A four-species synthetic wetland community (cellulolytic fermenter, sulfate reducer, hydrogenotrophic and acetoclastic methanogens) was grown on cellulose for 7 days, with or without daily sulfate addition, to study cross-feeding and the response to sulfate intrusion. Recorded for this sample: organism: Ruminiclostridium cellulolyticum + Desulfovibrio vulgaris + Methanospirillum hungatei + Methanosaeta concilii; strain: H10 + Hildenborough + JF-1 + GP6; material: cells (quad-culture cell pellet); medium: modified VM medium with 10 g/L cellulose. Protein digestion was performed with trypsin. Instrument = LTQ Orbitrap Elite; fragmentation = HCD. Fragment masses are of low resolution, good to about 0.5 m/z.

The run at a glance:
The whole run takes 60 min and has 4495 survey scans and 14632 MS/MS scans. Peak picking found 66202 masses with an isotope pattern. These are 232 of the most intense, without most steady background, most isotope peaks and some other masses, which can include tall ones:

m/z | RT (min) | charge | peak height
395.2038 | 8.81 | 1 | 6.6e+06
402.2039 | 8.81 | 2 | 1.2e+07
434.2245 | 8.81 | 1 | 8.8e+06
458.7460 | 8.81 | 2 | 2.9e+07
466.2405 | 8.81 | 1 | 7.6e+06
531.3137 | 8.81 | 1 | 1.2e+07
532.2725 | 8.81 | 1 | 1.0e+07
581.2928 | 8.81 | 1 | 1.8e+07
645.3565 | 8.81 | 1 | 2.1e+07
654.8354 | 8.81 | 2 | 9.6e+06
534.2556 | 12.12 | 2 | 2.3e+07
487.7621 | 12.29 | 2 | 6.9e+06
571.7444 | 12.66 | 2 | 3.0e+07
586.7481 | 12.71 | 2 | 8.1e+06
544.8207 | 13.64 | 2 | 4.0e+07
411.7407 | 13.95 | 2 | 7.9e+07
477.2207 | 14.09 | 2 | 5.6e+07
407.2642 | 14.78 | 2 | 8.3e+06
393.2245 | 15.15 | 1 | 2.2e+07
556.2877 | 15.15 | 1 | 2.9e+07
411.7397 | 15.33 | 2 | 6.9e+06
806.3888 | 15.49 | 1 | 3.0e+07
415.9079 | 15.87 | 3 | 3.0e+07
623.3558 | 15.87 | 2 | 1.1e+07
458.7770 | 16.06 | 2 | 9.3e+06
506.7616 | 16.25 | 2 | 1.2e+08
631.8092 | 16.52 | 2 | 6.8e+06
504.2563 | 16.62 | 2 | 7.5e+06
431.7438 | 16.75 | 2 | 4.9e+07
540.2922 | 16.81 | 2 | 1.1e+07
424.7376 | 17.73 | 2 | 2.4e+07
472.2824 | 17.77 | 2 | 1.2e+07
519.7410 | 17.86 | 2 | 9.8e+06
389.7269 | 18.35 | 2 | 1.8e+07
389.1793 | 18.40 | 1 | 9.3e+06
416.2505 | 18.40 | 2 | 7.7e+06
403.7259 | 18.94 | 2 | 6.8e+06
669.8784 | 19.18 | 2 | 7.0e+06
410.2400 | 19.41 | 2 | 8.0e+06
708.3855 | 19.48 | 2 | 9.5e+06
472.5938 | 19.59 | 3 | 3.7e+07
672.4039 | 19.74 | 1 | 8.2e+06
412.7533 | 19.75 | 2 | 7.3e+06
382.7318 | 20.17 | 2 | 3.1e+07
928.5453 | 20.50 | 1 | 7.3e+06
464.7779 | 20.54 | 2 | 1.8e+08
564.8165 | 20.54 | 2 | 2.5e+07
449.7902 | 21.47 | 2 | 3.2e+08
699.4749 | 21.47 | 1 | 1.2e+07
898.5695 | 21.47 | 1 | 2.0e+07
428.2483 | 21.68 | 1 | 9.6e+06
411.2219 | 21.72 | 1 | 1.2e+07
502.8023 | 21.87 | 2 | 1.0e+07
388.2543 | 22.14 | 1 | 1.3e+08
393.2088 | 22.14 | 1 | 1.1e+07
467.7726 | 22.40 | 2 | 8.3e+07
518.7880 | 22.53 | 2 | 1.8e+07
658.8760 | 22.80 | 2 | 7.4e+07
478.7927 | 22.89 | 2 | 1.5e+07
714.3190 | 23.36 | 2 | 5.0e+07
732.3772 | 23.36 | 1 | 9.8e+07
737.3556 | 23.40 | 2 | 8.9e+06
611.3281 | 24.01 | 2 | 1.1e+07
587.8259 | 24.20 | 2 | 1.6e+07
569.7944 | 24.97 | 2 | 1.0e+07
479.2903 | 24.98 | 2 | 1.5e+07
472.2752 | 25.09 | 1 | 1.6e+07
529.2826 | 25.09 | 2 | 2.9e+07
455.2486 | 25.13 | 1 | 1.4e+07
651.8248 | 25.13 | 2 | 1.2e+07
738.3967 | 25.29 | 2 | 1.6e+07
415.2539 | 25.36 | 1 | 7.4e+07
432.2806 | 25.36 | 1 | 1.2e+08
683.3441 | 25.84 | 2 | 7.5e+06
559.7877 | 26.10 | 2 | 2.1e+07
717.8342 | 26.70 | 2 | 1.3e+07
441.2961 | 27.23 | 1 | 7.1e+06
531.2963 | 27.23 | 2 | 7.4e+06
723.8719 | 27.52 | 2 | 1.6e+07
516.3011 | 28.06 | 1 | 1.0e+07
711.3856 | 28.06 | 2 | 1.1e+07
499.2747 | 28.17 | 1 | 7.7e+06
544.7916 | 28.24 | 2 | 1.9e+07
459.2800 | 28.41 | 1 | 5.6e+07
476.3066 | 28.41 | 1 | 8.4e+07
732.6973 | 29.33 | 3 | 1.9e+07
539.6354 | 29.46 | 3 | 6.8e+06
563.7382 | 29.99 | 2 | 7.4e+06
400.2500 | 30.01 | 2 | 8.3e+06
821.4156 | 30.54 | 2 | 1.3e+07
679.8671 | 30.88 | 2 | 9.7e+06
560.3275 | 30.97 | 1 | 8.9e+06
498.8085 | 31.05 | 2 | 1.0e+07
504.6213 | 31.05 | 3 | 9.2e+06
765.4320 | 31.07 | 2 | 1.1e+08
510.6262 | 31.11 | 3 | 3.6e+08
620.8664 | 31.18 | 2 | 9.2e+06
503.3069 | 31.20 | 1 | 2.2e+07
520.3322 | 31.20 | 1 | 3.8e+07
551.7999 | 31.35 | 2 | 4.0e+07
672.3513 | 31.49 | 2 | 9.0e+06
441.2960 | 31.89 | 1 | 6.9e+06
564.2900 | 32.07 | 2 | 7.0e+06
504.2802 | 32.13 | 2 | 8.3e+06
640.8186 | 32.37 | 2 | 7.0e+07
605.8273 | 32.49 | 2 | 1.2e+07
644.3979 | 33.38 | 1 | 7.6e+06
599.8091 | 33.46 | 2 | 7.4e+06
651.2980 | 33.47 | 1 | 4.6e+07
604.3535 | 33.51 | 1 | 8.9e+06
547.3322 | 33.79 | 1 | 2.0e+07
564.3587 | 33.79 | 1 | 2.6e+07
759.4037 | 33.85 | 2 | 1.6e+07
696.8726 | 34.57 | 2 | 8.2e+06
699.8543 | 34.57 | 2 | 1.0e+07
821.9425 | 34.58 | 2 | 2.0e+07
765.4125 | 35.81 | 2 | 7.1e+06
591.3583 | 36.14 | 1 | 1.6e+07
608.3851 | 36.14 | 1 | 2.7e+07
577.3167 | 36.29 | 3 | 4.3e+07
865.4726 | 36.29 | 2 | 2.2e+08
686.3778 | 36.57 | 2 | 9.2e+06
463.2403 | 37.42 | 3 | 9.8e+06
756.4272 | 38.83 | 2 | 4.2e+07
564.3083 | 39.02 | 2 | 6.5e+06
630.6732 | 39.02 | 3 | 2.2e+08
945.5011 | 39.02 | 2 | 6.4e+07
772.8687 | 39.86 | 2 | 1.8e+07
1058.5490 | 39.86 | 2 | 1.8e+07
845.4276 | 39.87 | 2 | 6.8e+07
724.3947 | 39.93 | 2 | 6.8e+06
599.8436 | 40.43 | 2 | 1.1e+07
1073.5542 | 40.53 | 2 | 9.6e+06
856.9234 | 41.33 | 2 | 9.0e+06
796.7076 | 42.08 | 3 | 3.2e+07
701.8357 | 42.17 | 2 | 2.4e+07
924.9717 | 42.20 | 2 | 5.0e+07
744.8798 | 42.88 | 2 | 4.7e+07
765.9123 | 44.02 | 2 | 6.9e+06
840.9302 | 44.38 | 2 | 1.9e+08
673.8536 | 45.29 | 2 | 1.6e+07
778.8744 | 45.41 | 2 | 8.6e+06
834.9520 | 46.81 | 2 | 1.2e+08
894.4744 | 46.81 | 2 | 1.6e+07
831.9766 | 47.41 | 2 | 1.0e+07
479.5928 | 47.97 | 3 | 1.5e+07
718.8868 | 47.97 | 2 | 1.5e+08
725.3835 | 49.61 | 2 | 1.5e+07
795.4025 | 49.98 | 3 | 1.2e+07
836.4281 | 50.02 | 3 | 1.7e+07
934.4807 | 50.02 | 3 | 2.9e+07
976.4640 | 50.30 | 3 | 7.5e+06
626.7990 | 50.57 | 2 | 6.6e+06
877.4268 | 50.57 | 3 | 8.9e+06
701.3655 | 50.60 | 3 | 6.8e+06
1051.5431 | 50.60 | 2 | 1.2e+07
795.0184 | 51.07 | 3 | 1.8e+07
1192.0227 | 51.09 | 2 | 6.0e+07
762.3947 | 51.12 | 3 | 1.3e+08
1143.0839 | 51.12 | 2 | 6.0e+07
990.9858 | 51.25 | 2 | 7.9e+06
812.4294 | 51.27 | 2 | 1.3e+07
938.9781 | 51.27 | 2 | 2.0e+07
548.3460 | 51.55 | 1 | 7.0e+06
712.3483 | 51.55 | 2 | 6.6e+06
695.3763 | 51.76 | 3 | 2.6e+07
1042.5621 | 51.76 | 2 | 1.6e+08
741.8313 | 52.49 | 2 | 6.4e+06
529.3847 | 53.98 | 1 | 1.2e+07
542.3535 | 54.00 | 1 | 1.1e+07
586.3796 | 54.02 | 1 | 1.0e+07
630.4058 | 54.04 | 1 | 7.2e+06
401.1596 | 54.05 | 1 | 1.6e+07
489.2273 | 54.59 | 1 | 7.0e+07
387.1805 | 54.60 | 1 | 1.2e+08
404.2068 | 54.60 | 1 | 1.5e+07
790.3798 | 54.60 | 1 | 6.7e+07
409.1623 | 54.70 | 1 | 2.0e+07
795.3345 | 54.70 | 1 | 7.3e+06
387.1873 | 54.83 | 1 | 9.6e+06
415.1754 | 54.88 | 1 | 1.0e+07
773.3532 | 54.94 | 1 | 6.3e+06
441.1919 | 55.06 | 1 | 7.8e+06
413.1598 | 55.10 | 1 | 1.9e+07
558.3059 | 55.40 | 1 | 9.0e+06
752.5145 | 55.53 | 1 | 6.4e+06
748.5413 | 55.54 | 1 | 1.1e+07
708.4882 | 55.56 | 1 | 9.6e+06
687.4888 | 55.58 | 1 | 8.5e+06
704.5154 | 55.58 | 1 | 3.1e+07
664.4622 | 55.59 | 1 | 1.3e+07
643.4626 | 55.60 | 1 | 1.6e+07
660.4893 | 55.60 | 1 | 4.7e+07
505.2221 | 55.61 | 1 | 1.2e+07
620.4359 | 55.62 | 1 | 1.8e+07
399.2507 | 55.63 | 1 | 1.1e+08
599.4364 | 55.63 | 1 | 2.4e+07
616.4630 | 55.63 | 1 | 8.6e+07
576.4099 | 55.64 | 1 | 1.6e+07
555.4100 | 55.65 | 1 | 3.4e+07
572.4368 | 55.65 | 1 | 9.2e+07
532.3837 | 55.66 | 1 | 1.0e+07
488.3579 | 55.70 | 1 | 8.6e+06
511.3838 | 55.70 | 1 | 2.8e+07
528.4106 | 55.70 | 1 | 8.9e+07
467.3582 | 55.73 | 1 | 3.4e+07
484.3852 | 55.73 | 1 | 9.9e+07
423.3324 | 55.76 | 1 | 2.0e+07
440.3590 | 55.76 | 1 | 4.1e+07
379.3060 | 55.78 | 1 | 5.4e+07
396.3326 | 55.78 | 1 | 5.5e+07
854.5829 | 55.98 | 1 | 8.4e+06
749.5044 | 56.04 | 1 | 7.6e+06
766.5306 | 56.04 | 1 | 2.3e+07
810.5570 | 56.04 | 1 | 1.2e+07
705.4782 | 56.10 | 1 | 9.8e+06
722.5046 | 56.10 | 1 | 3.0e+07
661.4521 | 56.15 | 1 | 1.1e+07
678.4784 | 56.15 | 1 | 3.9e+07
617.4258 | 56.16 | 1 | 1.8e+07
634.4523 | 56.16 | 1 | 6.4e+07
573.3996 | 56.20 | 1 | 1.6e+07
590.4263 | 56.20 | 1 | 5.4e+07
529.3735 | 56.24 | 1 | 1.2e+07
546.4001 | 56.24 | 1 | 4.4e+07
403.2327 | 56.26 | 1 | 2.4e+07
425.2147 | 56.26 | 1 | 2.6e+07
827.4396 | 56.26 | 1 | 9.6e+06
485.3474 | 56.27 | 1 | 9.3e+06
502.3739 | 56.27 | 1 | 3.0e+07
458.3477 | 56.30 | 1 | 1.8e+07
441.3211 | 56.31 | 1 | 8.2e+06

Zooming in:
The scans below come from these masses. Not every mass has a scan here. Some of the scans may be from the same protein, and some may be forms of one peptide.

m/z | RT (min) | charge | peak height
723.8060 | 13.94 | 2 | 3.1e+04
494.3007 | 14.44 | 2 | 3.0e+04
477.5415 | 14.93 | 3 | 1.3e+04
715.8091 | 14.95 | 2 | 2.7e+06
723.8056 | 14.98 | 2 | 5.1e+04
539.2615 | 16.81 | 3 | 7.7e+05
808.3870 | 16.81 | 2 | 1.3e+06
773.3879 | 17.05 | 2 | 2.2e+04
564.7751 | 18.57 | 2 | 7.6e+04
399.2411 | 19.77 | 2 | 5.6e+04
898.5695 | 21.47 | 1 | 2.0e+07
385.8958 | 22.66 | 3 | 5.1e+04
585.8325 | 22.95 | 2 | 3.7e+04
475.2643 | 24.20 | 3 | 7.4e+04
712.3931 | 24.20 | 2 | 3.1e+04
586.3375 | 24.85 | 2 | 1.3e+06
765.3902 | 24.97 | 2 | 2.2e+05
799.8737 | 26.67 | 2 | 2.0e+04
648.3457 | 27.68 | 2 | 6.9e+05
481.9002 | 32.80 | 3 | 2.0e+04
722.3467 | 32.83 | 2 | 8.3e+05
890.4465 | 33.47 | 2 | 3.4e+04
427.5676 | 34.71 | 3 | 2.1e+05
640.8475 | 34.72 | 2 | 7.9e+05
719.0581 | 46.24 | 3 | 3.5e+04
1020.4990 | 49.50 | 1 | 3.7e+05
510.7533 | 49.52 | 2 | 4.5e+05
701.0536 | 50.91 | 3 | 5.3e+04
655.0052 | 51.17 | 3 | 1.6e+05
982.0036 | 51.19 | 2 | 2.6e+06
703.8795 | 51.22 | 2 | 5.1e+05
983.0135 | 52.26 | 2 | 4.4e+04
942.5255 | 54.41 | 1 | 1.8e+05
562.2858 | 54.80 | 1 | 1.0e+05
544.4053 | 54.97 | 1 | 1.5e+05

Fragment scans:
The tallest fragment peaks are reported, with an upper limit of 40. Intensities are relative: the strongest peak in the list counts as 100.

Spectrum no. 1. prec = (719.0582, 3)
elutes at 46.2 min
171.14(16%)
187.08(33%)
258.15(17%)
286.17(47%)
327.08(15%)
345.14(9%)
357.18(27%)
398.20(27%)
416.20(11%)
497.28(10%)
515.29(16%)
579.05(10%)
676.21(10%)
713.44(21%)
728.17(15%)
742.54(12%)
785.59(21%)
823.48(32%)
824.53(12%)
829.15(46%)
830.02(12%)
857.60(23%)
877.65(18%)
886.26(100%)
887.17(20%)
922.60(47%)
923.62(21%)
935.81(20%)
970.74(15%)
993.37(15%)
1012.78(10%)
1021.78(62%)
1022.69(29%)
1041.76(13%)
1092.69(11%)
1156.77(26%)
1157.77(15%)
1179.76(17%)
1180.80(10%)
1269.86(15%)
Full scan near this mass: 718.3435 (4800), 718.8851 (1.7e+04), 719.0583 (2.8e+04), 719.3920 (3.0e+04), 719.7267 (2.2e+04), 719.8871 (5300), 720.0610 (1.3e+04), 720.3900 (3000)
Match: LGDVNSDGQIDAIDLQLLKK
ID confidence: about even
Next best: LGDVNSDGQIDAIDLQLIKK (about even)
Mass alone cannot separate the I and L versions.
Explained peaks (first sequence): 171.14 b2; 258.15 a3; 286.17 b3; 579.05 y10^2; 713.44 p-18^3; 728.17 y13^2; 742.54 y6; 785.59 y14^2; 829.15 y15^2; 857.60 y7; 886.26 y16^2; 935.81 y17^2; 970.74 y8; 993.37 y18^2; 1012.78 y19-18^2; 1021.78 y19^2; 1041.76 y9; 1156.77 y10; 1157.77 y10 iso1; 1269.86 y11

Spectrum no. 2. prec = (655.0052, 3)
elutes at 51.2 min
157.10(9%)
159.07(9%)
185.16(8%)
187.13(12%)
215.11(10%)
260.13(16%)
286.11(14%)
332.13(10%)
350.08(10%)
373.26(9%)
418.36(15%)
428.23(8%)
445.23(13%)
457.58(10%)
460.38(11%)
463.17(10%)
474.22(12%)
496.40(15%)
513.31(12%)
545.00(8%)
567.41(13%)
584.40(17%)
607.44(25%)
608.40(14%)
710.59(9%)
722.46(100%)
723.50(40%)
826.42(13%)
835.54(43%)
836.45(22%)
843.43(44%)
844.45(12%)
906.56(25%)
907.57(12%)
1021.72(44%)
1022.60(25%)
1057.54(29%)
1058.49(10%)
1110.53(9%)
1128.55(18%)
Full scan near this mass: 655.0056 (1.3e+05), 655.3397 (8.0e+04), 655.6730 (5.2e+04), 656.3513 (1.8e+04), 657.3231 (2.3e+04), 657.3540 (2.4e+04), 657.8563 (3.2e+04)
Match: LGDLNASGDVDAIDFSLLK
ID confidence: almost certain
Next best: nothing close
Explained peaks: 187.13 y3^2; 260.13 y2; 286.11 b3; 373.26 y3; 418.36 y7^2; 460.38 y4; 513.31 b5; 567.41 b6-17; 584.40 b6; 607.44 y5; 722.46 y6; 723.50 y6 iso1; 826.42 b9-17; 835.54 y7; 836.45 y7 iso1; 843.43 b9; 844.45 b9 iso1; 906.56 y8; 907.57 y8 iso1; 1021.72 y9; 1022.60 y9 iso1; 1057.54 b11; 1058.49 b11 iso1; 1110.53 b12-18; 1128.55 b12

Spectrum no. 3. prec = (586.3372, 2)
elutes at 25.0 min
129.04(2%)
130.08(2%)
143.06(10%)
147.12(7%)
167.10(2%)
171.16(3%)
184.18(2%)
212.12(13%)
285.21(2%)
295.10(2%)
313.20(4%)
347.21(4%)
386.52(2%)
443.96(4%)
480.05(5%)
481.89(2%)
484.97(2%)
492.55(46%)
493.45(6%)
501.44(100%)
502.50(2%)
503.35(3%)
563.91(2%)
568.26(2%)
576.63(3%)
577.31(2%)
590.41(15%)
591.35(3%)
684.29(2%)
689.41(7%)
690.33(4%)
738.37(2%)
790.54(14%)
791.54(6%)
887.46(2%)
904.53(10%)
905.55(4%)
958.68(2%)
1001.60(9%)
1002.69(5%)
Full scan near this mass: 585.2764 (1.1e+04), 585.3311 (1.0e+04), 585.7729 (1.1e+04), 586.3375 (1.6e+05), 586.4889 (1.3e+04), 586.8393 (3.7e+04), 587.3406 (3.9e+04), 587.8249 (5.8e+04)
Match: GLPNTVSGVTVK
ID confidence: almost certain
Next best: nothing close
Explained peaks: 129.04 y1-18; 143.06 a2; 147.12 y1; 171.16 b2; 347.21 y3; 443.96 y9-18^2; 492.55 y10-18^2; 501.44 y10^2; 503.35 y5; 590.41 y6; 591.35 y6 iso1; 689.41 y7; 690.33 y7 iso1; 790.54 y8; 791.54 y8 iso1; 904.53 y9; 905.55 y9 iso1; 1001.60 y10; 1002.69 y10 iso1

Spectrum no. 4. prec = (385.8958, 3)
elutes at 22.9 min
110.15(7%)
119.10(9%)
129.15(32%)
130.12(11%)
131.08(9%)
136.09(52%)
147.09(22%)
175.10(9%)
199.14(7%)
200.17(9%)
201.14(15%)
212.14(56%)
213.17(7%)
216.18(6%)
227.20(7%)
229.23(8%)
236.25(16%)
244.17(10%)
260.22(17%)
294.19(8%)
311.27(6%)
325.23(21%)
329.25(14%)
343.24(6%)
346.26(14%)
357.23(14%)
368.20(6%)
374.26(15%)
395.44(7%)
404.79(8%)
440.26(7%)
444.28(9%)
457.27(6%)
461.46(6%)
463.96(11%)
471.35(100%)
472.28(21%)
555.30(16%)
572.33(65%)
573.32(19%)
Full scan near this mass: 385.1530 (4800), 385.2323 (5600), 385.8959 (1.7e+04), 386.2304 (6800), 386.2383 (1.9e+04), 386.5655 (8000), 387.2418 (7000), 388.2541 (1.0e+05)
Match: KSLQDLPNIK
ID confidence: almost certain
Next best: nothing close
Explained peaks: 129.15 y1-18; 147.09 y1; 199.14 b2-17; 216.18 b2; 229.23 b4^2; 236.25 y4^2; 260.22 y2; 311.27 b3-18; 329.25 b3; 343.24 b6^2; 357.23 y3-17; 374.26 y3; 457.27 b4; 471.35 y4; 472.28 y4 iso1; 555.30 b5-17; 572.33 b5; 573.32 b5 iso1

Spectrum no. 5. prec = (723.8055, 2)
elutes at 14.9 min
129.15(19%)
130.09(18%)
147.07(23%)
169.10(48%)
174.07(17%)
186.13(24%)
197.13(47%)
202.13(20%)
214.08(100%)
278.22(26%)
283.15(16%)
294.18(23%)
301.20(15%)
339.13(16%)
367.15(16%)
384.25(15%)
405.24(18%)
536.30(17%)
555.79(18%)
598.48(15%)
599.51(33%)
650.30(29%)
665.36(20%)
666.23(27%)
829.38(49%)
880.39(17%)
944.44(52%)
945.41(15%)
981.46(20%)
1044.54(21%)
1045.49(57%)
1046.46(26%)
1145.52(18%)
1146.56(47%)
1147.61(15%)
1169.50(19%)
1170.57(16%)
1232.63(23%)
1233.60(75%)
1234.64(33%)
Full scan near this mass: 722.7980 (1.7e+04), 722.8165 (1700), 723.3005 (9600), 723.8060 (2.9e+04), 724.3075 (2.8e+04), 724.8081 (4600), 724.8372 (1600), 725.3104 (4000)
Match: VNSTTDYNEEM[Oxidation]K
ID confidence: almost certain
Next best: nothing close
Explained peaks: 129.15 y1-18; 147.07 y1; 186.13 a2; 197.13 b2-17; 214.08 b2; 283.15 b3-18; 294.18 y2; 301.20 b3; 384.25 b4-18; 405.24 y3-18; 665.36 y11-18^2; 666.23 y5; 829.38 y6; 944.44 y7; 945.41 y7 iso1; 1045.49 y8; 1046.46 y8 iso1; 1146.56 y9; 1147.61 y9 iso1; 1233.60 y10; 1234.64 y10 iso1

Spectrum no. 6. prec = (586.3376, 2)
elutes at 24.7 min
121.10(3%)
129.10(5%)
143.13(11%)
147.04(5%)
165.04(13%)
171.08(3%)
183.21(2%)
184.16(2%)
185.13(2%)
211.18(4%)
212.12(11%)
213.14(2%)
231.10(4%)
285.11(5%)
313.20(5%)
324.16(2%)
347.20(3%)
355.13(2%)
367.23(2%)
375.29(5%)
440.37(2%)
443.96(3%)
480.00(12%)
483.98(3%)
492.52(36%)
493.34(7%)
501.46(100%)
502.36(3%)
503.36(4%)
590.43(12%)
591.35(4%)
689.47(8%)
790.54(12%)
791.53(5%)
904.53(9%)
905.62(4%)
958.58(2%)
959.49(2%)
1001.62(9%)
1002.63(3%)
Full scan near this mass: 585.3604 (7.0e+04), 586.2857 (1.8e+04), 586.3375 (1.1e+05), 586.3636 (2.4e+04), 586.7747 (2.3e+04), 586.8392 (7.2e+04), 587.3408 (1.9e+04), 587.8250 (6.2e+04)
The same precursor as scan 3 and at about the same time. The peaks in common include scan 3's y3, y5, y6, y7, y8, y9, y10 and y10^2.
Match: GLPNTVSGVTVK
ID confidence: almost certain
Next best: nothing close
Explained peaks: 129.10 y1-18; 143.13 a2; 147.04 y1; 171.08 b2; 347.20 y3; 492.52 y10-18^2; 501.46 y10^2; 503.36 y5; 590.43 y6; 591.35 y6 iso1; 689.47 y7; 790.54 y8; 791.53 y8 iso1; 904.53 y9; 905.62 y9 iso1; 1001.62 y10; 1002.63 y10 iso1

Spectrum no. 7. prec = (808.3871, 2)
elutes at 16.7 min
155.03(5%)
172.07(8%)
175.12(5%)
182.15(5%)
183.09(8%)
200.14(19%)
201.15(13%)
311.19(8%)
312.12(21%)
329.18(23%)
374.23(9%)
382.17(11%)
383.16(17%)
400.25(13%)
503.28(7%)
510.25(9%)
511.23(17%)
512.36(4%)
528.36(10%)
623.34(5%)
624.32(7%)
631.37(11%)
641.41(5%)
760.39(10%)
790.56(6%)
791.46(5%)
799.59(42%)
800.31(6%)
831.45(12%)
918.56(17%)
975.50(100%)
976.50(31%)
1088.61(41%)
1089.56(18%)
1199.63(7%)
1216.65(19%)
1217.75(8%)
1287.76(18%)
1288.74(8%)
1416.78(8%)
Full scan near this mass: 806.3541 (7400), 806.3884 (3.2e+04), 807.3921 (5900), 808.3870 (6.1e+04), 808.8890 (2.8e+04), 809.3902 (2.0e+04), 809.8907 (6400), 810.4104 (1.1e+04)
Match: QAEAQIGSAEQEAQR
ID confidence: almost certain
Next best: nothing close
Explained peaks: 172.07 a2; 175.12 y1; 182.15 b2-18; 183.09 b2-17; 200.14 b2; 311.19 b3-18; 312.12 b3-17; 329.18 b3; 374.23 y3; 382.17 b4-18; 383.16 b4-17; 400.25 b4; 503.28 y4; 510.25 b5-18; 511.23 b5-17; 512.36 b5-17 iso1; 528.36 b5; 623.34 b6-18; 624.32 b6-17; 631.37 y5; 641.41 b6; 760.39 y6; 799.59 p-18^2; 831.45 y7; 918.56 y8; 975.50 y9; 976.50 y9 iso1; 1088.61 y10; 1089.56 y10 iso1; 1199.63 y11-17; 1216.65 y11; 1217.75 y11 iso1; 1287.76 y12; 1288.74 y12 iso1; 1416.78 y13

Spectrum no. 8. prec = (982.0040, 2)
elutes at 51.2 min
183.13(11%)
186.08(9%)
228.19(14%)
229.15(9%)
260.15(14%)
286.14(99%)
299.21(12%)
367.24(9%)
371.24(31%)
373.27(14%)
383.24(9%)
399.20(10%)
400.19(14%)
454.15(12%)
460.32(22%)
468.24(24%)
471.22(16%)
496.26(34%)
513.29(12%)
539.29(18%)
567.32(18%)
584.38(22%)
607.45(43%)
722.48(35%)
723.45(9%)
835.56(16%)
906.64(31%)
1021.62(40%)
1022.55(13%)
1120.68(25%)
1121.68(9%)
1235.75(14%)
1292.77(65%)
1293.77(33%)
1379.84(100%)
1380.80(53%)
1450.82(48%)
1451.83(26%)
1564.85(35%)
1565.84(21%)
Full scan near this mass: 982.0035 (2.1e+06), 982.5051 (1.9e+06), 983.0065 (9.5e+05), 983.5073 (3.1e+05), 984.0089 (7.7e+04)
Same neutral mass as scan 2, in a different charge state and at about the same time. The peaks in common include scan 2's y2, y3, y4, y5, y6, y7, y8 and y9.
Match: LGDLNASGDVDAIDFSLLK
ID confidence: almost certain
Next best: nothing close
Explained peaks: 260.15 y2; 286.14 b3; 371.24 a4; 373.27 y3; 399.20 b4; 460.32 y4; 496.26 b5-17; 513.29 b5; 567.32 b6-17; 584.38 b6; 607.45 y5; 722.48 y6; 723.45 y6 iso1; 835.56 y7; 906.64 y8; 1021.62 y9; 1022.55 y9 iso1; 1120.68 y10; 1121.68 y10 iso1; 1235.75 y11; 1292.77 y12; 1293.77 y12 iso1; 1379.84 y13; 1380.80 y13 iso1; 1450.82 y14; 1451.83 y14 iso1; 1564.85 y15; 1565.84 y15 iso1

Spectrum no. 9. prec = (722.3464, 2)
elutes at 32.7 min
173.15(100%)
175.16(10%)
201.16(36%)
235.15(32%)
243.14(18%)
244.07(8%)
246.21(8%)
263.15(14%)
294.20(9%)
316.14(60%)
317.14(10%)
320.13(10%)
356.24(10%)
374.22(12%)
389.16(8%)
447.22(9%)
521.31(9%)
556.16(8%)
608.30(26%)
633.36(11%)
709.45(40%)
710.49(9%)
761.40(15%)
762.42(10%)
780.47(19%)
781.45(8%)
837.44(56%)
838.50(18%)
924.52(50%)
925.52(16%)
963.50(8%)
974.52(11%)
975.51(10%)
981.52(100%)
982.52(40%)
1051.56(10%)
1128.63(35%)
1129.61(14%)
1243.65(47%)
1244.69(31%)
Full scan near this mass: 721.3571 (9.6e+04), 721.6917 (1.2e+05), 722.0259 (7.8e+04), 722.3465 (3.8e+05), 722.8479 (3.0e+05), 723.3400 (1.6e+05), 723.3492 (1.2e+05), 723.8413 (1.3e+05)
Match: SIDFGSGATSFQAR
ID confidence: almost certain
Next best: nothing close
Explained peaks: 173.15 a2; 175.16 y1; 201.16 b2; 246.21 y2; 316.14 b3; 356.24 y3-18; 374.22 y3; 521.31 y4; 608.30 y5; 709.45 y6; 710.49 y6 iso1; 780.47 y7; 781.45 y7 iso1; 837.44 y8; 838.50 y8 iso1; 924.52 y9; 925.52 y9 iso1; 963.50 y10-18; 981.52 y10; 982.52 y10 iso1; 1128.63 y11; 1129.61 y11 iso1; 1243.65 y12; 1244.69 y12 iso1

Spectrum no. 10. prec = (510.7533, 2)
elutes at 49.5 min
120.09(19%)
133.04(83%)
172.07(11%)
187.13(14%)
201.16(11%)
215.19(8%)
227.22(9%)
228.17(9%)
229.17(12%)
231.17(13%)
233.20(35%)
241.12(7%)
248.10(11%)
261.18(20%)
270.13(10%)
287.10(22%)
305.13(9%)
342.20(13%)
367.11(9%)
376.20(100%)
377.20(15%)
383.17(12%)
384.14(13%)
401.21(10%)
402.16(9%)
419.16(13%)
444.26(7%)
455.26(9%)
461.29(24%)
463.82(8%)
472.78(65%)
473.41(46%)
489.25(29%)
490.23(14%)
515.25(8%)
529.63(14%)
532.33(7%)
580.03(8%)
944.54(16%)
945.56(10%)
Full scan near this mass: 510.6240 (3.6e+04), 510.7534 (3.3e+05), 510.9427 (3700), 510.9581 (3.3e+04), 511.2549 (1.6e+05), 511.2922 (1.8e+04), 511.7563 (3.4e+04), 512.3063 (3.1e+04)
Match: LFDILNGDN
ID confidence: almost certain
Next best: nothing close
Explained peaks: 120.09 imm. F; 133.04 y1; 231.17 y2-17; 233.20 a2; 248.10 y2; 261.18 b2; 287.10 y3-18; 305.13 y3; 376.20 b3; 377.20 b3 iso1; 419.16 y4; 461.29 a4; 489.25 b4; 515.25 y5-17; 532.33 y5

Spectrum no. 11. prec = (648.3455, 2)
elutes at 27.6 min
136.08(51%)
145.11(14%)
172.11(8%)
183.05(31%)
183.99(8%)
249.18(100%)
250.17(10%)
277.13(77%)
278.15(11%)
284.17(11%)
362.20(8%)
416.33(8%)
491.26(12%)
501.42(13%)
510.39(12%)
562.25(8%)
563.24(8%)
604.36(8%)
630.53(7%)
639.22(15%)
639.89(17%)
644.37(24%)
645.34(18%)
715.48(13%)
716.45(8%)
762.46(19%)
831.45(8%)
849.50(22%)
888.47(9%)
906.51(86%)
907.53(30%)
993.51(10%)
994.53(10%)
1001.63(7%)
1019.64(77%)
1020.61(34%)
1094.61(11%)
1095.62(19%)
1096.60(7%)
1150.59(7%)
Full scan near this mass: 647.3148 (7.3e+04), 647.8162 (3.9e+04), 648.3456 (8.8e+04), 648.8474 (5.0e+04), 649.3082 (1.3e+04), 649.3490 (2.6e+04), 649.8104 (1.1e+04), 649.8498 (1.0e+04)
Match: YLLGSGTIENTK
ID confidence: almost certain
Next best: nothing close
Explained peaks: 249.18 a2; 277.13 b2; 416.33 y8-18^2; 491.26 y4; 501.42 y10-18^2; 510.39 y10^2; 604.36 y5; 639.22 p-18^2; 762.46 y7; 831.45 y8-18; 849.50 y8; 888.47 y9-18; 906.51 y9; 907.53 y9 iso1; 1001.63 y10-18; 1019.64 y10; 1020.61 y10 iso1

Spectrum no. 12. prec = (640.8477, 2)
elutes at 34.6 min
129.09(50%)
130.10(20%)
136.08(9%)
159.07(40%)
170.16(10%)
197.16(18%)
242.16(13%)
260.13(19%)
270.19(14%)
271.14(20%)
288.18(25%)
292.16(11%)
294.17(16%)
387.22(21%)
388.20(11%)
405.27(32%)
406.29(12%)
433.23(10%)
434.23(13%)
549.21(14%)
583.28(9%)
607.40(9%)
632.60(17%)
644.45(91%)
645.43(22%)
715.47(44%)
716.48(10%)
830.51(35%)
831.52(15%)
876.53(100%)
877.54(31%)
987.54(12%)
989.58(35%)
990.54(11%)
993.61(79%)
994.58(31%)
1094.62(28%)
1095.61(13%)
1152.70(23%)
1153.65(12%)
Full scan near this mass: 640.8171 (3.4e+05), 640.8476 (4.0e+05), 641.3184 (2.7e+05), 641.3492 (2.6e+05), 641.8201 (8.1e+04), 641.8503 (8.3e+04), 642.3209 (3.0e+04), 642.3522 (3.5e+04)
Match: KYLPGDIAEFK
ID confidence: almost certain
Next best: nothing close
Explained peaks: 129.09 y1-18; 136.08 imm. Y; 292.16 b2; 294.17 y2; 387.22 b3-18; 405.27 b3; 607.40 y5; 876.53 y8; 877.54 y8 iso1; 987.54 b9; 989.58 y9; 990.54 y9 iso1; 1152.70 y10; 1153.65 y10 iso1

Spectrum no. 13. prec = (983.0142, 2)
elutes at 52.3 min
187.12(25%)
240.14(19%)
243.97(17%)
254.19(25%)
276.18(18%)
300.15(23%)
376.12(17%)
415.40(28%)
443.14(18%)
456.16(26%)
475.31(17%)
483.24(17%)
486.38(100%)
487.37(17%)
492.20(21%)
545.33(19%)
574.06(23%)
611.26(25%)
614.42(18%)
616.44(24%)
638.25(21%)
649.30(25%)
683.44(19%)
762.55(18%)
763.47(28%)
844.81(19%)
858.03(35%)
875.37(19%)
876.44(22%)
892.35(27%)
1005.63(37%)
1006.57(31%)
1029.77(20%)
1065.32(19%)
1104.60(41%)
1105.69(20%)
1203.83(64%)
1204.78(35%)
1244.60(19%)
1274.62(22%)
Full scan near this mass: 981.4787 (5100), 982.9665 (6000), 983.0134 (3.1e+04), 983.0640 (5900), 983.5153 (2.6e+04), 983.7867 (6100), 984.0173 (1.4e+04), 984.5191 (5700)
Match: EGLFDSIVVIENYPLEK
ID confidence: almost certain
Next best: nothing close
Explained peaks: 187.12 b2; 276.18 y2; 300.15 b3; 486.38 y4; 487.37 y4 iso1; 649.30 b6 or y5; 763.47 y6; 875.37 y7-17; 892.35 y7; 1005.63 y8; 1104.60 y9; 1105.69 y9 iso1; 1203.83 y10; 1204.78 y10 iso1

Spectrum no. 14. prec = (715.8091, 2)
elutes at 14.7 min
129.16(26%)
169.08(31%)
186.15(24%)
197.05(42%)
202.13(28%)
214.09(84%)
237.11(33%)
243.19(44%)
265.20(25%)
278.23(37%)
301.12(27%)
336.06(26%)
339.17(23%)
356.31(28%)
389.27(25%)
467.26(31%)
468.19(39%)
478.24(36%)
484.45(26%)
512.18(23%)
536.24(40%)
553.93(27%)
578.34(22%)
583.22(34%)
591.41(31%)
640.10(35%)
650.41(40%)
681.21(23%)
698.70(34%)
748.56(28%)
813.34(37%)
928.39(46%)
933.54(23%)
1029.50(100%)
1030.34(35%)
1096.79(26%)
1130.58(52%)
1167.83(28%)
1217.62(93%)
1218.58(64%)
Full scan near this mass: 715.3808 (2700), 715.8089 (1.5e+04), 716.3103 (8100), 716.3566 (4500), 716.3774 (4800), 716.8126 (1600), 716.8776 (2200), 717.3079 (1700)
Compared with scan 5, the neutral mass is about 15.99 Da lighter. Shared peaks include scan 5's b2 and b3. Moved by the same mass: that scan's y2 to 278.23, y5 to 650.41, y6 to 813.34, y7 to 928.39, y8 to 1029.50.
Match: VNSTTDYNEEMK
ID confidence: almost certain
Next best: nothing close
Explained peaks: 129.16 y1-18; 186.15 a2; 214.09 b2; 278.23 y2; 301.12 b3; 389.27 y3-18; 536.24 y4; 650.41 y5; 813.34 y6; 928.39 y7; 1029.50 y8; 1030.34 y8 iso1; 1130.58 y9; 1217.62 y10; 1218.58 y10 iso1

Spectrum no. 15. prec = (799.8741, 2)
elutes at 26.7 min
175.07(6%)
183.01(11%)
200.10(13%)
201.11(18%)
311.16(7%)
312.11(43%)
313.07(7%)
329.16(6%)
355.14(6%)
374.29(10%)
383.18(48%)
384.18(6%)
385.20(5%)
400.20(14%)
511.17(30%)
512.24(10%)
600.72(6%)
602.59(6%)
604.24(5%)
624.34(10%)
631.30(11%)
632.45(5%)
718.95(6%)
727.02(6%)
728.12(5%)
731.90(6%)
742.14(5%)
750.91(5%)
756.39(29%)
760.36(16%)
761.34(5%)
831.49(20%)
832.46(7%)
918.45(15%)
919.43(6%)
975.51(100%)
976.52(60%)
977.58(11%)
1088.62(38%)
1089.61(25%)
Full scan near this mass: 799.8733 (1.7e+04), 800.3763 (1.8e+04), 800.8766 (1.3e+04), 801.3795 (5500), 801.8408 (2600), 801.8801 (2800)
Relative to scan 7, this peptide measures about 17.03 Da lighter. Shared peaks include scan 7's y1, y3, y5, y6, y7, y8, y9 and y10. Shifted by that mass: that scan's b2 to 183.01, b3 to 312.11, b4 to 383.18, b5 to 511.17, b6 to 624.34.
Match: [Gln->pyro-Glu]-QAEAQIGSAEQEAQR
ID confidence: almost certain
Next best: nothing close
Explained peaks: 175.07 y1; 183.01 b2; 312.11 b3; 355.14 a4; 374.29 y3; 383.18 b4; 384.18 b4 iso1; 511.17 b5; 512.24 b5 iso1; 624.34 b6; 631.30 y5; 632.45 y5 iso1; 760.36 y6; 761.34 y6 iso1; 831.49 y7; 832.46 y7 iso1; 918.45 y8; 919.43 y8 iso1; 975.51 y9; 976.52 y9 iso1; 1088.62 y10; 1089.61 y10 iso1

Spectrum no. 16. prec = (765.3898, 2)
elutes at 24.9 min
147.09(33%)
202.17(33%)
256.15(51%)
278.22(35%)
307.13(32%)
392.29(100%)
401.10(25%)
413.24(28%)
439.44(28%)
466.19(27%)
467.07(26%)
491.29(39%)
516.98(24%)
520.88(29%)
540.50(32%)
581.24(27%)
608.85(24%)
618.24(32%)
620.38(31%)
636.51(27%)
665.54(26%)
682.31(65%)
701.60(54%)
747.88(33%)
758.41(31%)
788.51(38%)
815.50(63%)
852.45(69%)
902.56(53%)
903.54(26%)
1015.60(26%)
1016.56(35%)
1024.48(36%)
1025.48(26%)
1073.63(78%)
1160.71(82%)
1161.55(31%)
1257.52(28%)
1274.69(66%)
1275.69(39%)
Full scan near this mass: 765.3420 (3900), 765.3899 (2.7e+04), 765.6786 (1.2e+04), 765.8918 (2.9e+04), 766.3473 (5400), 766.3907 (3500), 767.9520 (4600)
Match: AAINSGNSGGPLVNMK
ID confidence: almost certain
Next best: nothing close
Explained peaks: 147.09 y1; 256.15 b3; 278.22 y2; 392.29 y3; 439.44 b5-18; 491.29 y4; 581.24 y12^2; 701.60 y6; 758.41 y7; 815.50 y8; 902.56 y9; 903.54 y9 iso1; 1016.56 y10; 1073.63 y11; 1160.71 y12; 1161.55 y12 iso1; 1274.69 y13; 1275.69 y13 iso1

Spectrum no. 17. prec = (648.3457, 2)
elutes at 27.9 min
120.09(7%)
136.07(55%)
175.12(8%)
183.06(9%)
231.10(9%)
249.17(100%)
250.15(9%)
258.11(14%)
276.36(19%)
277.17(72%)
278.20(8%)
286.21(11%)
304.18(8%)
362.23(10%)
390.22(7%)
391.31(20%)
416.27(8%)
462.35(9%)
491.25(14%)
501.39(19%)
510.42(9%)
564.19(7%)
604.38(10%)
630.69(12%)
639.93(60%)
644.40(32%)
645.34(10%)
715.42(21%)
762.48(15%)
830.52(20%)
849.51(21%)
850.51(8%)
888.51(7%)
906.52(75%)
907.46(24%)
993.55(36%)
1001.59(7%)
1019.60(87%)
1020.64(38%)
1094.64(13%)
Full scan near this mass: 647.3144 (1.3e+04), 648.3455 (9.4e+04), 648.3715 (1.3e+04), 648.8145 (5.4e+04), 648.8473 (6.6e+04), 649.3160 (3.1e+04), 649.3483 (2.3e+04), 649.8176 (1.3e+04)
The same precursor as scan 11 and at about the same time. The peaks in common include that scan's b2, y4, y5, y7, y8, y9, y10 and y10^2.
Match: YLLGSGTIENTK
ID confidence: almost certain
Next best: nothing close
Explained peaks: 231.10 y2-17; 249.17 a2; 277.17 b2; 362.23 y3; 390.22 b3; 416.27 y8-18^2; 491.25 y4; 501.39 y10-18^2; 510.42 y10^2; 604.38 y5; 762.48 y7; 849.51 y8; 850.51 y8 iso1; 888.51 y9-18; 906.52 y9; 907.46 y9 iso1; 1001.59 y10-18; 1019.60 y10; 1020.64 y10 iso1

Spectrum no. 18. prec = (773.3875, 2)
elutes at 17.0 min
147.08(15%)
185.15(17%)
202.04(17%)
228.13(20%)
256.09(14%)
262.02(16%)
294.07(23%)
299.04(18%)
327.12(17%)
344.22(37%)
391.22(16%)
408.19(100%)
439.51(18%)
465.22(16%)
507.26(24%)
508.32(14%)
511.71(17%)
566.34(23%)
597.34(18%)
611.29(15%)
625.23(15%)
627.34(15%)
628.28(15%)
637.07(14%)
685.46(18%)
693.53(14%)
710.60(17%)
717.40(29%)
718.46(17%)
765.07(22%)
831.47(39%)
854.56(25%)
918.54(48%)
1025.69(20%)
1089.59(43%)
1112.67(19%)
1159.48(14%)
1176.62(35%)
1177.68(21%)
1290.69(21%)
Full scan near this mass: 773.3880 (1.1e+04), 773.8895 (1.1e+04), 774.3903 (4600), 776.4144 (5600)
Relative to scan 16, the neutral mass is about 16.00 Da heavier. Recurring here: that scan's b3 and y1. Moved by the same mass: scan 16's y2 to 294.07, y3 to 408.19, y4 to 507.26, y6 to 717.40, y8 to 831.47.
Match: AAINSGNSGGPLVNM[Oxidation]K
ID confidence: almost certain
Next best: nothing close
Explained peaks: 147.08 y1; 228.13 a3; 256.09 b3; 294.07 y2; 391.22 y3-17; 408.19 y3; 507.26 y4; 611.29 b7-17; 628.28 b7; 637.07 y13-18^2; 693.53 y14-18^2; 717.40 y6; 718.46 y6 iso1; 831.47 y8; 918.54 y9; 1089.59 y11; 1159.48 y12-17; 1176.62 y12; 1177.68 y12 iso1; 1290.69 y13

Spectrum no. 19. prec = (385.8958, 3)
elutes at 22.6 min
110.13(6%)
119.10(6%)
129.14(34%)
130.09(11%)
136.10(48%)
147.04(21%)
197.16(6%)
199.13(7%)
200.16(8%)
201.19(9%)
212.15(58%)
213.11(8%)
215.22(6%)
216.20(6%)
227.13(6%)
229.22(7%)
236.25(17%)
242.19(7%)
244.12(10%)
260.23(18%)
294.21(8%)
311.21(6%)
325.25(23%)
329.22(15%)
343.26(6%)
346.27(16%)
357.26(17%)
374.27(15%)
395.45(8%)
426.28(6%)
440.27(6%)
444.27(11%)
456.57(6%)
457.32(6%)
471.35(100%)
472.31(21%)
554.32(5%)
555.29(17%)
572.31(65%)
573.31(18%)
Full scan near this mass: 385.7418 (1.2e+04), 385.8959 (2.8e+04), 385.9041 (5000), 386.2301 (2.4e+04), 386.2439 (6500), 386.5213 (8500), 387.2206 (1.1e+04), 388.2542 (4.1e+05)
The same precursor as scan 4 and at about the same time. Shared peaks include that scan's b4^2, b5, b6^2, y1, y2, y3, y4 and y4^2.
Match: KSLQDLPNIK
ID confidence: almost certain
Next best: nothing close
Explained peaks: 129.14 y1-18; 147.04 y1; 199.13 b2-17; 216.20 b2; 229.22 b4^2; 236.25 y4^2; 242.19 y2-18; 260.23 y2; 311.21 b3-18; 329.22 b3; 343.26 b6^2; 357.26 y3-17; 374.27 y3; 457.32 b4; 471.35 y4; 472.31 y4 iso1; 554.32 b5-18; 555.29 b5-17; 572.31 b5; 573.31 b5 iso1

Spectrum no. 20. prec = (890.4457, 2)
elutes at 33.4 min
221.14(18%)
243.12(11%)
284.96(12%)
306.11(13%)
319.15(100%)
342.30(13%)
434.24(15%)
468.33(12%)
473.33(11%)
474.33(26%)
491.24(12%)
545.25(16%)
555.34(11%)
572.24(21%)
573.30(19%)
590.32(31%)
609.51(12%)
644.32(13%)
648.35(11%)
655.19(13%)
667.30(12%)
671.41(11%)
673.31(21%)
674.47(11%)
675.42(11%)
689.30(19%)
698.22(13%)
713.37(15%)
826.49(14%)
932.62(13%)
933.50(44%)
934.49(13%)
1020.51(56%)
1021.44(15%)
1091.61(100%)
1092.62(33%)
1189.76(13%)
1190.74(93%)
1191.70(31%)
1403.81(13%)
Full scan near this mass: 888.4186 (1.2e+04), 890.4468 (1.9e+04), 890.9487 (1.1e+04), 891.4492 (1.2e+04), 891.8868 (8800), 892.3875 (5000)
Match: TFGANVVASPSTLTN[Deamidated]SGR
ID confidence: almost certain
Next best: nothing close
Explained peaks: 221.14 a2; 306.11 b3; 319.15 y3; 434.24 y4; 473.33 b5-18; 474.33 b5-17; 491.24 b5; 572.24 b6-18; 590.32 b6; 648.35 y6; 671.41 b7-18; 689.30 b7; 933.50 y9; 934.49 y9 iso1; 1020.51 y10; 1021.44 y10 iso1; 1091.61 y11; 1092.62 y11 iso1; 1190.74 y12; 1191.70 y12 iso1; 1403.81 y14

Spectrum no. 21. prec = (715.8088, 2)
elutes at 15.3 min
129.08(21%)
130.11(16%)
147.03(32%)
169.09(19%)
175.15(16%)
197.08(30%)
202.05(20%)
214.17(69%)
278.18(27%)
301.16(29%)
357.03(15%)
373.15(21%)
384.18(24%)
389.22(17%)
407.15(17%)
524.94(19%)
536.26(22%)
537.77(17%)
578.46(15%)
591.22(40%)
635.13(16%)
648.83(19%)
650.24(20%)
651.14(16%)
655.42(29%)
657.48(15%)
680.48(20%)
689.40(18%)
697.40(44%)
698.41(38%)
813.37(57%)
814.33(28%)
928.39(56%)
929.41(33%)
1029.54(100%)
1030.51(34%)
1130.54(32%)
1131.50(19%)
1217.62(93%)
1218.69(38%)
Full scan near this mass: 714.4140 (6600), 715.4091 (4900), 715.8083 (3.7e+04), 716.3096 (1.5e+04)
The same precursor as scan 14. Shared peaks include scan 14's y2, y4, y5, y6, y7, y8, y9 and y10.
Match: VNSTTDYNEEMK
ID confidence: almost certain
Next best: nothing close
Explained peaks: 129.08 y1-18; 147.03 y1; 197.08 b2-17; 214.17 b2; 278.18 y2; 301.16 b3; 384.18 b4-18; 389.22 y3-18; 407.15 y3 or y6^2; 536.26 y4; 650.24 y5; 657.48 y11-18^2; 813.37 y6; 814.33 y6 iso1; 928.39 y7; 929.41 y7 iso1; 1029.54 y8; 1030.51 y8 iso1; 1130.54 y9; 1131.50 y9 iso1; 1217.62 y10; 1218.69 y10 iso1

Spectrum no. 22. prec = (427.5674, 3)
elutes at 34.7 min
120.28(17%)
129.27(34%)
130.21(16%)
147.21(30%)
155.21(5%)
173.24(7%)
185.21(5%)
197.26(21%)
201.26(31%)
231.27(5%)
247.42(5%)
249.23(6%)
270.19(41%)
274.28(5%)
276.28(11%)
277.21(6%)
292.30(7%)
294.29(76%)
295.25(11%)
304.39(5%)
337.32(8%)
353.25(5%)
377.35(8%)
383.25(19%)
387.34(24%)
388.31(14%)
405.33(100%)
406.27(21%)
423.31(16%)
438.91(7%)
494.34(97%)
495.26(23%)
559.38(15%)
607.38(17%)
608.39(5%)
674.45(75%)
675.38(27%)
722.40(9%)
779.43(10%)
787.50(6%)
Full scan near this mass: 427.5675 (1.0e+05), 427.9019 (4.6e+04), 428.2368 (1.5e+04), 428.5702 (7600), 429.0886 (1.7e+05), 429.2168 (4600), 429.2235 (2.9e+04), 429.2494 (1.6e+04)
Same neutral mass as scan 12, in a different charge state and at about the same time. Shared peaks include that scan's b2, b3, y2 and y5.
Match: KYLPGDIAEFK
ID confidence: almost certain
Next best: nothing close
Explained peaks: 120.28 imm. F; 129.27 y1-18; 147.21 y1; 274.28 b2-18; 276.28 y2-18; 292.30 b2; 294.29 y2; 304.39 y5^2; 377.35 a3; 387.34 b3-18; 405.33 b3; 423.31 y3; 438.91 y8^2; 494.34 y4; 559.38 b5; 607.38 y5; 608.39 y5 iso1; 674.45 b6; 675.38 b6 iso1; 722.40 y6; 779.43 y7; 787.50 b7

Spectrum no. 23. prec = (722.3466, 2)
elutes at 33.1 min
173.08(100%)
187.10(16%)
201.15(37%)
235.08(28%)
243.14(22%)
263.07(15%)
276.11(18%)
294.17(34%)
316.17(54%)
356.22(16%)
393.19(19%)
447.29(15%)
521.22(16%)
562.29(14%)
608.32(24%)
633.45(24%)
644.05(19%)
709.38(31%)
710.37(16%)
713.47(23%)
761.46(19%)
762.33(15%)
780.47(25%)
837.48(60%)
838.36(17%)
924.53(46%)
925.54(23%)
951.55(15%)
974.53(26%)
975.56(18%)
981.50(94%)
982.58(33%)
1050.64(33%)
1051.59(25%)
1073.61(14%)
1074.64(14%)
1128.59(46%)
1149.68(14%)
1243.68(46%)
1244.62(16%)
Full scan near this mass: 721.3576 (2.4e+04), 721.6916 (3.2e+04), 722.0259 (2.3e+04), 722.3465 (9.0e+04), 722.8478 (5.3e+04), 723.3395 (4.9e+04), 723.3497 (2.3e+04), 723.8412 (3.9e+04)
The same precursor as scan 9 and at about the same time. Shared peaks include scan 9's y5, y6, y7, y8, y9, y10, y11 and y12.
Match: SIDFGSGATSFQAR
ID confidence: almost certain
Next best: nothing close
Explained peaks: 173.08 a2; 201.15 b2; 316.17 b3; 356.22 y3-18; 521.22 y4; 608.32 y5; 709.38 y6; 710.37 y6 iso1; 713.47 p-18^2; 780.47 y7; 837.48 y8; 838.36 y8 iso1; 924.53 y9; 925.54 y9 iso1; 981.50 y10; 982.58 y10 iso1; 1128.59 y11; 1243.68 y12; 1244.62 y12 iso1

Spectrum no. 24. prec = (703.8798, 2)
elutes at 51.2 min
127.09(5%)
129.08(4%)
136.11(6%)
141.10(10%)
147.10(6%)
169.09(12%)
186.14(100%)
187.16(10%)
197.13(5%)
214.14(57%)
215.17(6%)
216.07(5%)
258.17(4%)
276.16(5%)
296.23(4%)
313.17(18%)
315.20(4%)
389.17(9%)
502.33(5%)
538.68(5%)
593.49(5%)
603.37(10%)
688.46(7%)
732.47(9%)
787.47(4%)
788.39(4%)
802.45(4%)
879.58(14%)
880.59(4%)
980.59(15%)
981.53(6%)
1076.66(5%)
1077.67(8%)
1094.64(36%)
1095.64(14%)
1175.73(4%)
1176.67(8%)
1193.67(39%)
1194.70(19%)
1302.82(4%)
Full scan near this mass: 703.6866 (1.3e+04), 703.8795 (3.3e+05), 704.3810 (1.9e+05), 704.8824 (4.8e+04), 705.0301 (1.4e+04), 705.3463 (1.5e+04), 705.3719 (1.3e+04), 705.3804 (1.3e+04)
Match: NVVNTFETLLEK
ID confidence: almost certain
Next best: nothing close
Explained peaks: 129.08 y1-18; 147.10 y1; 186.14 a2; 197.13 b2-17; 214.14 b2; 258.17 y2-18; 276.16 y2; 296.23 b3-17; 313.17 b3; 389.17 y3; 502.33 y4; 603.37 y5; 732.47 y6; 787.47 b7-17; 879.58 y7; 880.59 y7 iso1; 980.59 y8; 981.53 y8 iso1; 1076.66 y9-18; 1077.67 y9-17; 1094.64 y9; 1095.64 y9 iso1; 1175.73 y10-18; 1176.67 y10-17; 1193.67 y10; 1194.70 y10 iso1

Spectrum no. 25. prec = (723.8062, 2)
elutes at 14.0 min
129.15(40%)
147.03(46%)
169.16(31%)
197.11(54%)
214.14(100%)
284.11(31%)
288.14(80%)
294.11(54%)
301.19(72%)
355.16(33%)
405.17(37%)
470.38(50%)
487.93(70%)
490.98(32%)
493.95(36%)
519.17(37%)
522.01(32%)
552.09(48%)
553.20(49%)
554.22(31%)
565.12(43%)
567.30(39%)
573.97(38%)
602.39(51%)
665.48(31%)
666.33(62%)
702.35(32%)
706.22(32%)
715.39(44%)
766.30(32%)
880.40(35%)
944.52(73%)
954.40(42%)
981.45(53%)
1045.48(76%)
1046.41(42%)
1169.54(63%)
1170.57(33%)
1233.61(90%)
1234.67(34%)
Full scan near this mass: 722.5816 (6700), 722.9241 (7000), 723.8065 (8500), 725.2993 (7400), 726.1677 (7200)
The same precursor as scan 5. Shared peaks include that scan's b2, b3, y1, y2, y5, y7, y8 and y10.
Match: VNSTTDYNEEM[Oxidation]K
ID confidence: almost certain
Next best: nothing close
Explained peaks: 129.15 y1-18; 147.03 y1; 197.11 b2-17; 214.14 b2; 284.11 b3-17; 294.11 y2; 301.19 b3; 552.09 y4; 573.97 y9^2; 666.33 y5; 944.52 y7; 1045.48 y8; 1046.41 y8 iso1; 1233.61 y10; 1234.67 y10 iso1

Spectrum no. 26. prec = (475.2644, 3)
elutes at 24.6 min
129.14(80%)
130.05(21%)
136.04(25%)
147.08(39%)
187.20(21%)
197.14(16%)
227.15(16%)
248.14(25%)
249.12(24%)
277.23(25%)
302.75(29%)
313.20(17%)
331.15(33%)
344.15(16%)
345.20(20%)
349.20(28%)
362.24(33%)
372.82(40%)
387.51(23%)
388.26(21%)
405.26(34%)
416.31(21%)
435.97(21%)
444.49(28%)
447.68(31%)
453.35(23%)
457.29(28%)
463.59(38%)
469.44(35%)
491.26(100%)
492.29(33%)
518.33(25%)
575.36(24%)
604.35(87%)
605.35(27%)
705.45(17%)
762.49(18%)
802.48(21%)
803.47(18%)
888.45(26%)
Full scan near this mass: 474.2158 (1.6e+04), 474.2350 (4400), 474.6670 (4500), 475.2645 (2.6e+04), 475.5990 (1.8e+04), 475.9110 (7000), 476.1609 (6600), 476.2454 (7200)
Against scan 17, this peptide measures about 128.09 Da heavier. Shared peaks include scan 17's y3, y4, y5 and y7. Shifted by that mass: that scan's b2 to 405.26 (b3 here), b3 to 518.33 (b4 here).
Match: KYLLGSGTIENTK
ID confidence: almost certain
Next best: nothing close
Explained peaks: 129.14 y1-18; 136.04 imm. Y; 147.08 y1; 248.14 y2; 302.75 y5^2; 344.15 y6-18^2 or y3-18; 345.20 y3-17; 362.24 y3; 388.26 b3-17; 405.26 b3; 416.31 y8-18^2; 469.44 p-18^3; 491.26 y4; 492.29 y4 iso1; 518.33 b4; 575.36 b5; 604.35 y5; 605.35 y5 iso1; 705.45 y6; 762.49 y7; 802.48 b8-18; 888.45 y9-18

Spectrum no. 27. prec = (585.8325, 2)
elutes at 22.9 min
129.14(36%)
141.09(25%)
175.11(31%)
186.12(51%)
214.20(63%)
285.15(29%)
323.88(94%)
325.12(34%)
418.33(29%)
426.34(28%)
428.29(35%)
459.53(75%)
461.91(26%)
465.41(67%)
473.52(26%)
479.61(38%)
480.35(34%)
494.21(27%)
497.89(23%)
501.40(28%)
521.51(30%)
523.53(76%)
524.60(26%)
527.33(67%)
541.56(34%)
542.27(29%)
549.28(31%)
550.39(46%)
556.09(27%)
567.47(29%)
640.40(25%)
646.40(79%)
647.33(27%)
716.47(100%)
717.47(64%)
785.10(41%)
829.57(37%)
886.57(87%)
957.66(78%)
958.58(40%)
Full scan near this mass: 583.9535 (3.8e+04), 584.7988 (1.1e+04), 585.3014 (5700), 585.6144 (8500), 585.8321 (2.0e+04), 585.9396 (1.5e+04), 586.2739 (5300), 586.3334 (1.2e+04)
Match: VNAGLSQNLVR
ID confidence: almost certain
Next best: nothing close
Explained peaks: 175.11 y1; 186.12 a2; 214.20 b2; 285.15 b3; 479.61 y9^2; 501.40 y4; 542.27 b6; 716.47 y6; 829.57 y7; 886.57 y8; 957.66 y9; 958.58 y9 iso1

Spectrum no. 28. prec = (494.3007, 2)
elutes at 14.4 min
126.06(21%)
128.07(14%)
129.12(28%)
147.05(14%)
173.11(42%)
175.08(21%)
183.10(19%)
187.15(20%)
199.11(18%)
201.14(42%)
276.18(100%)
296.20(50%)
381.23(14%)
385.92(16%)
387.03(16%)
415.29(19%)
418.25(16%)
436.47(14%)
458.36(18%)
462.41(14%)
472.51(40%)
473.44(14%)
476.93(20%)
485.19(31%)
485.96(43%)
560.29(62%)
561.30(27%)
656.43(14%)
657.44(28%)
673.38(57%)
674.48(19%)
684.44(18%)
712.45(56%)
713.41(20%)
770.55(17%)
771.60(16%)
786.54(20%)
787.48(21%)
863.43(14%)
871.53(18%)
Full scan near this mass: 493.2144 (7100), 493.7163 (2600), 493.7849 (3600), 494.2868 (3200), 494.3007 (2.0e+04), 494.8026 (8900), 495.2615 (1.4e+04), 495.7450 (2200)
Match: VTLLRETR
ID confidence: almost certain
Next best: nothing close
Explained peaks: 173.11 a2; 175.08 y1; 183.10 b2-18; 201.14 b2; 276.18 y2; 296.20 b3-18; 485.19 p-18^2; 561.30 y4; 656.43 y5-18; 684.44 a6; 712.45 b6; 713.41 b6 iso1; 787.48 y6; 871.53 y7-17

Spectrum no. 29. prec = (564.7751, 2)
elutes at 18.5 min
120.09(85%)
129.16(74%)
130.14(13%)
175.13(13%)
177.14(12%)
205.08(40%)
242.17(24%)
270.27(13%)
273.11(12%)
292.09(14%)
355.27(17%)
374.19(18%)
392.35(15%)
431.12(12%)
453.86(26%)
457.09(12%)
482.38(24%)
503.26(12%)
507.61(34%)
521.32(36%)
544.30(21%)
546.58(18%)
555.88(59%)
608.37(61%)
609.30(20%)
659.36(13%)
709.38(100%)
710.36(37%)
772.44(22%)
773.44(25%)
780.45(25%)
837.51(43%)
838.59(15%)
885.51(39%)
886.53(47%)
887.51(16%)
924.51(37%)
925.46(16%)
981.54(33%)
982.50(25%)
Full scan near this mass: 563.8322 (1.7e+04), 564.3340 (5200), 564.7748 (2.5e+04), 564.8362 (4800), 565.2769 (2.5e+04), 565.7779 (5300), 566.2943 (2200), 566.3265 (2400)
Against scan 9, this peptide measures about 315.14 Da lighter. Shared peaks include that scan's y1, y3, y5, y6, y7, y8, y9 and y10.
Match: FGSGATSFQAR
ID confidence: almost certain
Next best: nothing close
Explained peaks: 175.13 y1; 177.14 a2; 205.08 b2; 292.09 b3; 355.27 y6^2; 374.19 y3; 453.86 y9-18^2; 482.38 y10-18^2; 503.26 b6-18 or y4-18; 521.32 y4 or b6; 555.88 p-18^2; 608.37 y5; 609.30 y5 iso1; 709.38 y6; 710.36 y6 iso1; 780.45 y7; 837.51 y8; 838.59 y8 iso1; 924.51 y9; 925.46 y9 iso1; 981.54 y10; 982.50 y10 iso1

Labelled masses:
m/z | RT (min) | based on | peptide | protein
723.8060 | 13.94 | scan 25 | VNSTTDYNEEM[Oxidation]K | Peptidase S1 and S6 chymotrypsin/Hap (B8I3E3)
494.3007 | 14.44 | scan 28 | VTLLRETR | rny
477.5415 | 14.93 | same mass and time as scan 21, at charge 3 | VNSTTDYNEEMK | Peptidase S1 and S6 chymotrypsin/Hap (B8I3E3)
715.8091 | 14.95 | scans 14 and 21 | VNSTTDYNEEMK | Peptidase S1 and S6 chymotrypsin/Hap (B8I3E3)
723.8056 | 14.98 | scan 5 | VNSTTDYNEEM[Oxidation]K | Peptidase S1 and S6 chymotrypsin/Hap (B8I3E3)
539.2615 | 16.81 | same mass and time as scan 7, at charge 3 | QAEAQIGSAEQEAQR | rny
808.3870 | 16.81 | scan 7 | QAEAQIGSAEQEAQR | rny
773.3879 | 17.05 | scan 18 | AAINSGNSGGPLVNM[Oxidation]K | Peptidase S1 and S6 chymotrypsin/Hap (B8I3E3)
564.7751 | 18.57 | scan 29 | FGSGATSFQAR | Carbohydrate binding family 6 (B8I0L5)
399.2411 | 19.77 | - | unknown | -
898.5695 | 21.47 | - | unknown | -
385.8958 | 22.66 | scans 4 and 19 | KSLQDLPNIK | trpB
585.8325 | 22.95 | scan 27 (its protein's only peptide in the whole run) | VNAGLSQNLVR | Stage II sporulation protein R (B8I599) (rests on one peptide)
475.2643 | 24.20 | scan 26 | KYLLGSGTIENTK | Carbohydrate binding family 6 (B8I0L5)
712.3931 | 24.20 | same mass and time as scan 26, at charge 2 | KYLLGSGTIENTK | Carbohydrate binding family 6 (B8I0L5)
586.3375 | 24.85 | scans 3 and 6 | GLPNTVSGVTVK | Peptidase S1 and S6 chymotrypsin/Hap (B8I3E3)
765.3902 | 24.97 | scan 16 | AAINSGNSGGPLVNMK | Peptidase S1 and S6 chymotrypsin/Hap (B8I3E3)
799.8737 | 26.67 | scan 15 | [Gln->pyro-Glu]-QAEAQIGSAEQEAQR | rny
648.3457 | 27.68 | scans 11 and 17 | YLLGSGTIENTK | Carbohydrate binding family 6 (B8I0L5)
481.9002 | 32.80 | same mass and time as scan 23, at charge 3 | SIDFGSGATSFQAR | Carbohydrate binding family 6 (B8I0L5)
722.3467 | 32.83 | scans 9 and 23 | SIDFGSGATSFQAR | Carbohydrate binding family 6 (B8I0L5)
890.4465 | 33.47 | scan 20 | TFGANVVASPSTLTN[Deamidated]SGR | trpB
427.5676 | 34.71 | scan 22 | KYLPGDIAEFK | Peptidase S1 and S6 chymotrypsin/Hap (B8I3E3)
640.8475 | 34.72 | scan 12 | KYLPGDIAEFK | Peptidase S1 and S6 chymotrypsin/Hap (B8I3E3)
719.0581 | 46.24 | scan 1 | LGDVNSDGQIDAIDLQLLKK (I or L uncertain) | Carbohydrate binding family 6 (B8I0L5)
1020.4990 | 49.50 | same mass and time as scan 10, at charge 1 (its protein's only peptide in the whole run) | LFDILNGDN | Peptidase M23 (B8I6B1) (rests on one peptide)
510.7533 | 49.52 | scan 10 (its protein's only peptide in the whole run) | LFDILNGDN | Peptidase M23 (B8I6B1) (rests on one peptide)
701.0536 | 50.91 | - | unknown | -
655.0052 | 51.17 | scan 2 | LGDLNASGDVDAIDFSLLK | Carbohydrate binding family 6 (B8I0L5)
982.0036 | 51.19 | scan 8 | LGDLNASGDVDAIDFSLLK | Carbohydrate binding family 6 (B8I0L5)
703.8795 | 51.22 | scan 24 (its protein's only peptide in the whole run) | NVVNTFETLLEK | proB (rests on one peptide)
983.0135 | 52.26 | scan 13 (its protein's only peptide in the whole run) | EGLFDSIVVIENYPLEK | AMP-dependent synthetase and ligase (B8I976) (rests on one peptide)
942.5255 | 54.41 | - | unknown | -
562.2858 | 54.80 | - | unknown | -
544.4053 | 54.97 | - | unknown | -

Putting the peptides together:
- Scans 1, 2, 8, 9, 11, 17, 23, 26 and 29: 6 peptides of Carbohydrate binding family 6 (Ccel_1234, B8I0L5). These scans cover residues 378-391 and 472-522 of its 536 residues.
- Scans 3, 5, 6, 12, 14, 16, 18, 21, 22 and 25: 4 peptides of Peptidase S1 and S6 chymotrypsin/Hap (Ccel_1938, B8I3E3). These scans cover residues 226-241, 300-311 and 338-360 of its 377 residues.
- Scans 4, 19 and 20: 2 peptides of Tryptophan synthase beta chain (trpB, B8I614). These scans cover residues 179-196 and 445-454 of its 454 residues.
- Scans 7, 15 and 28: 2 peptides of Ribonuclease Y (rny, B8I762). These scans cover residues 37-51 and 509-516 of its 522 residues.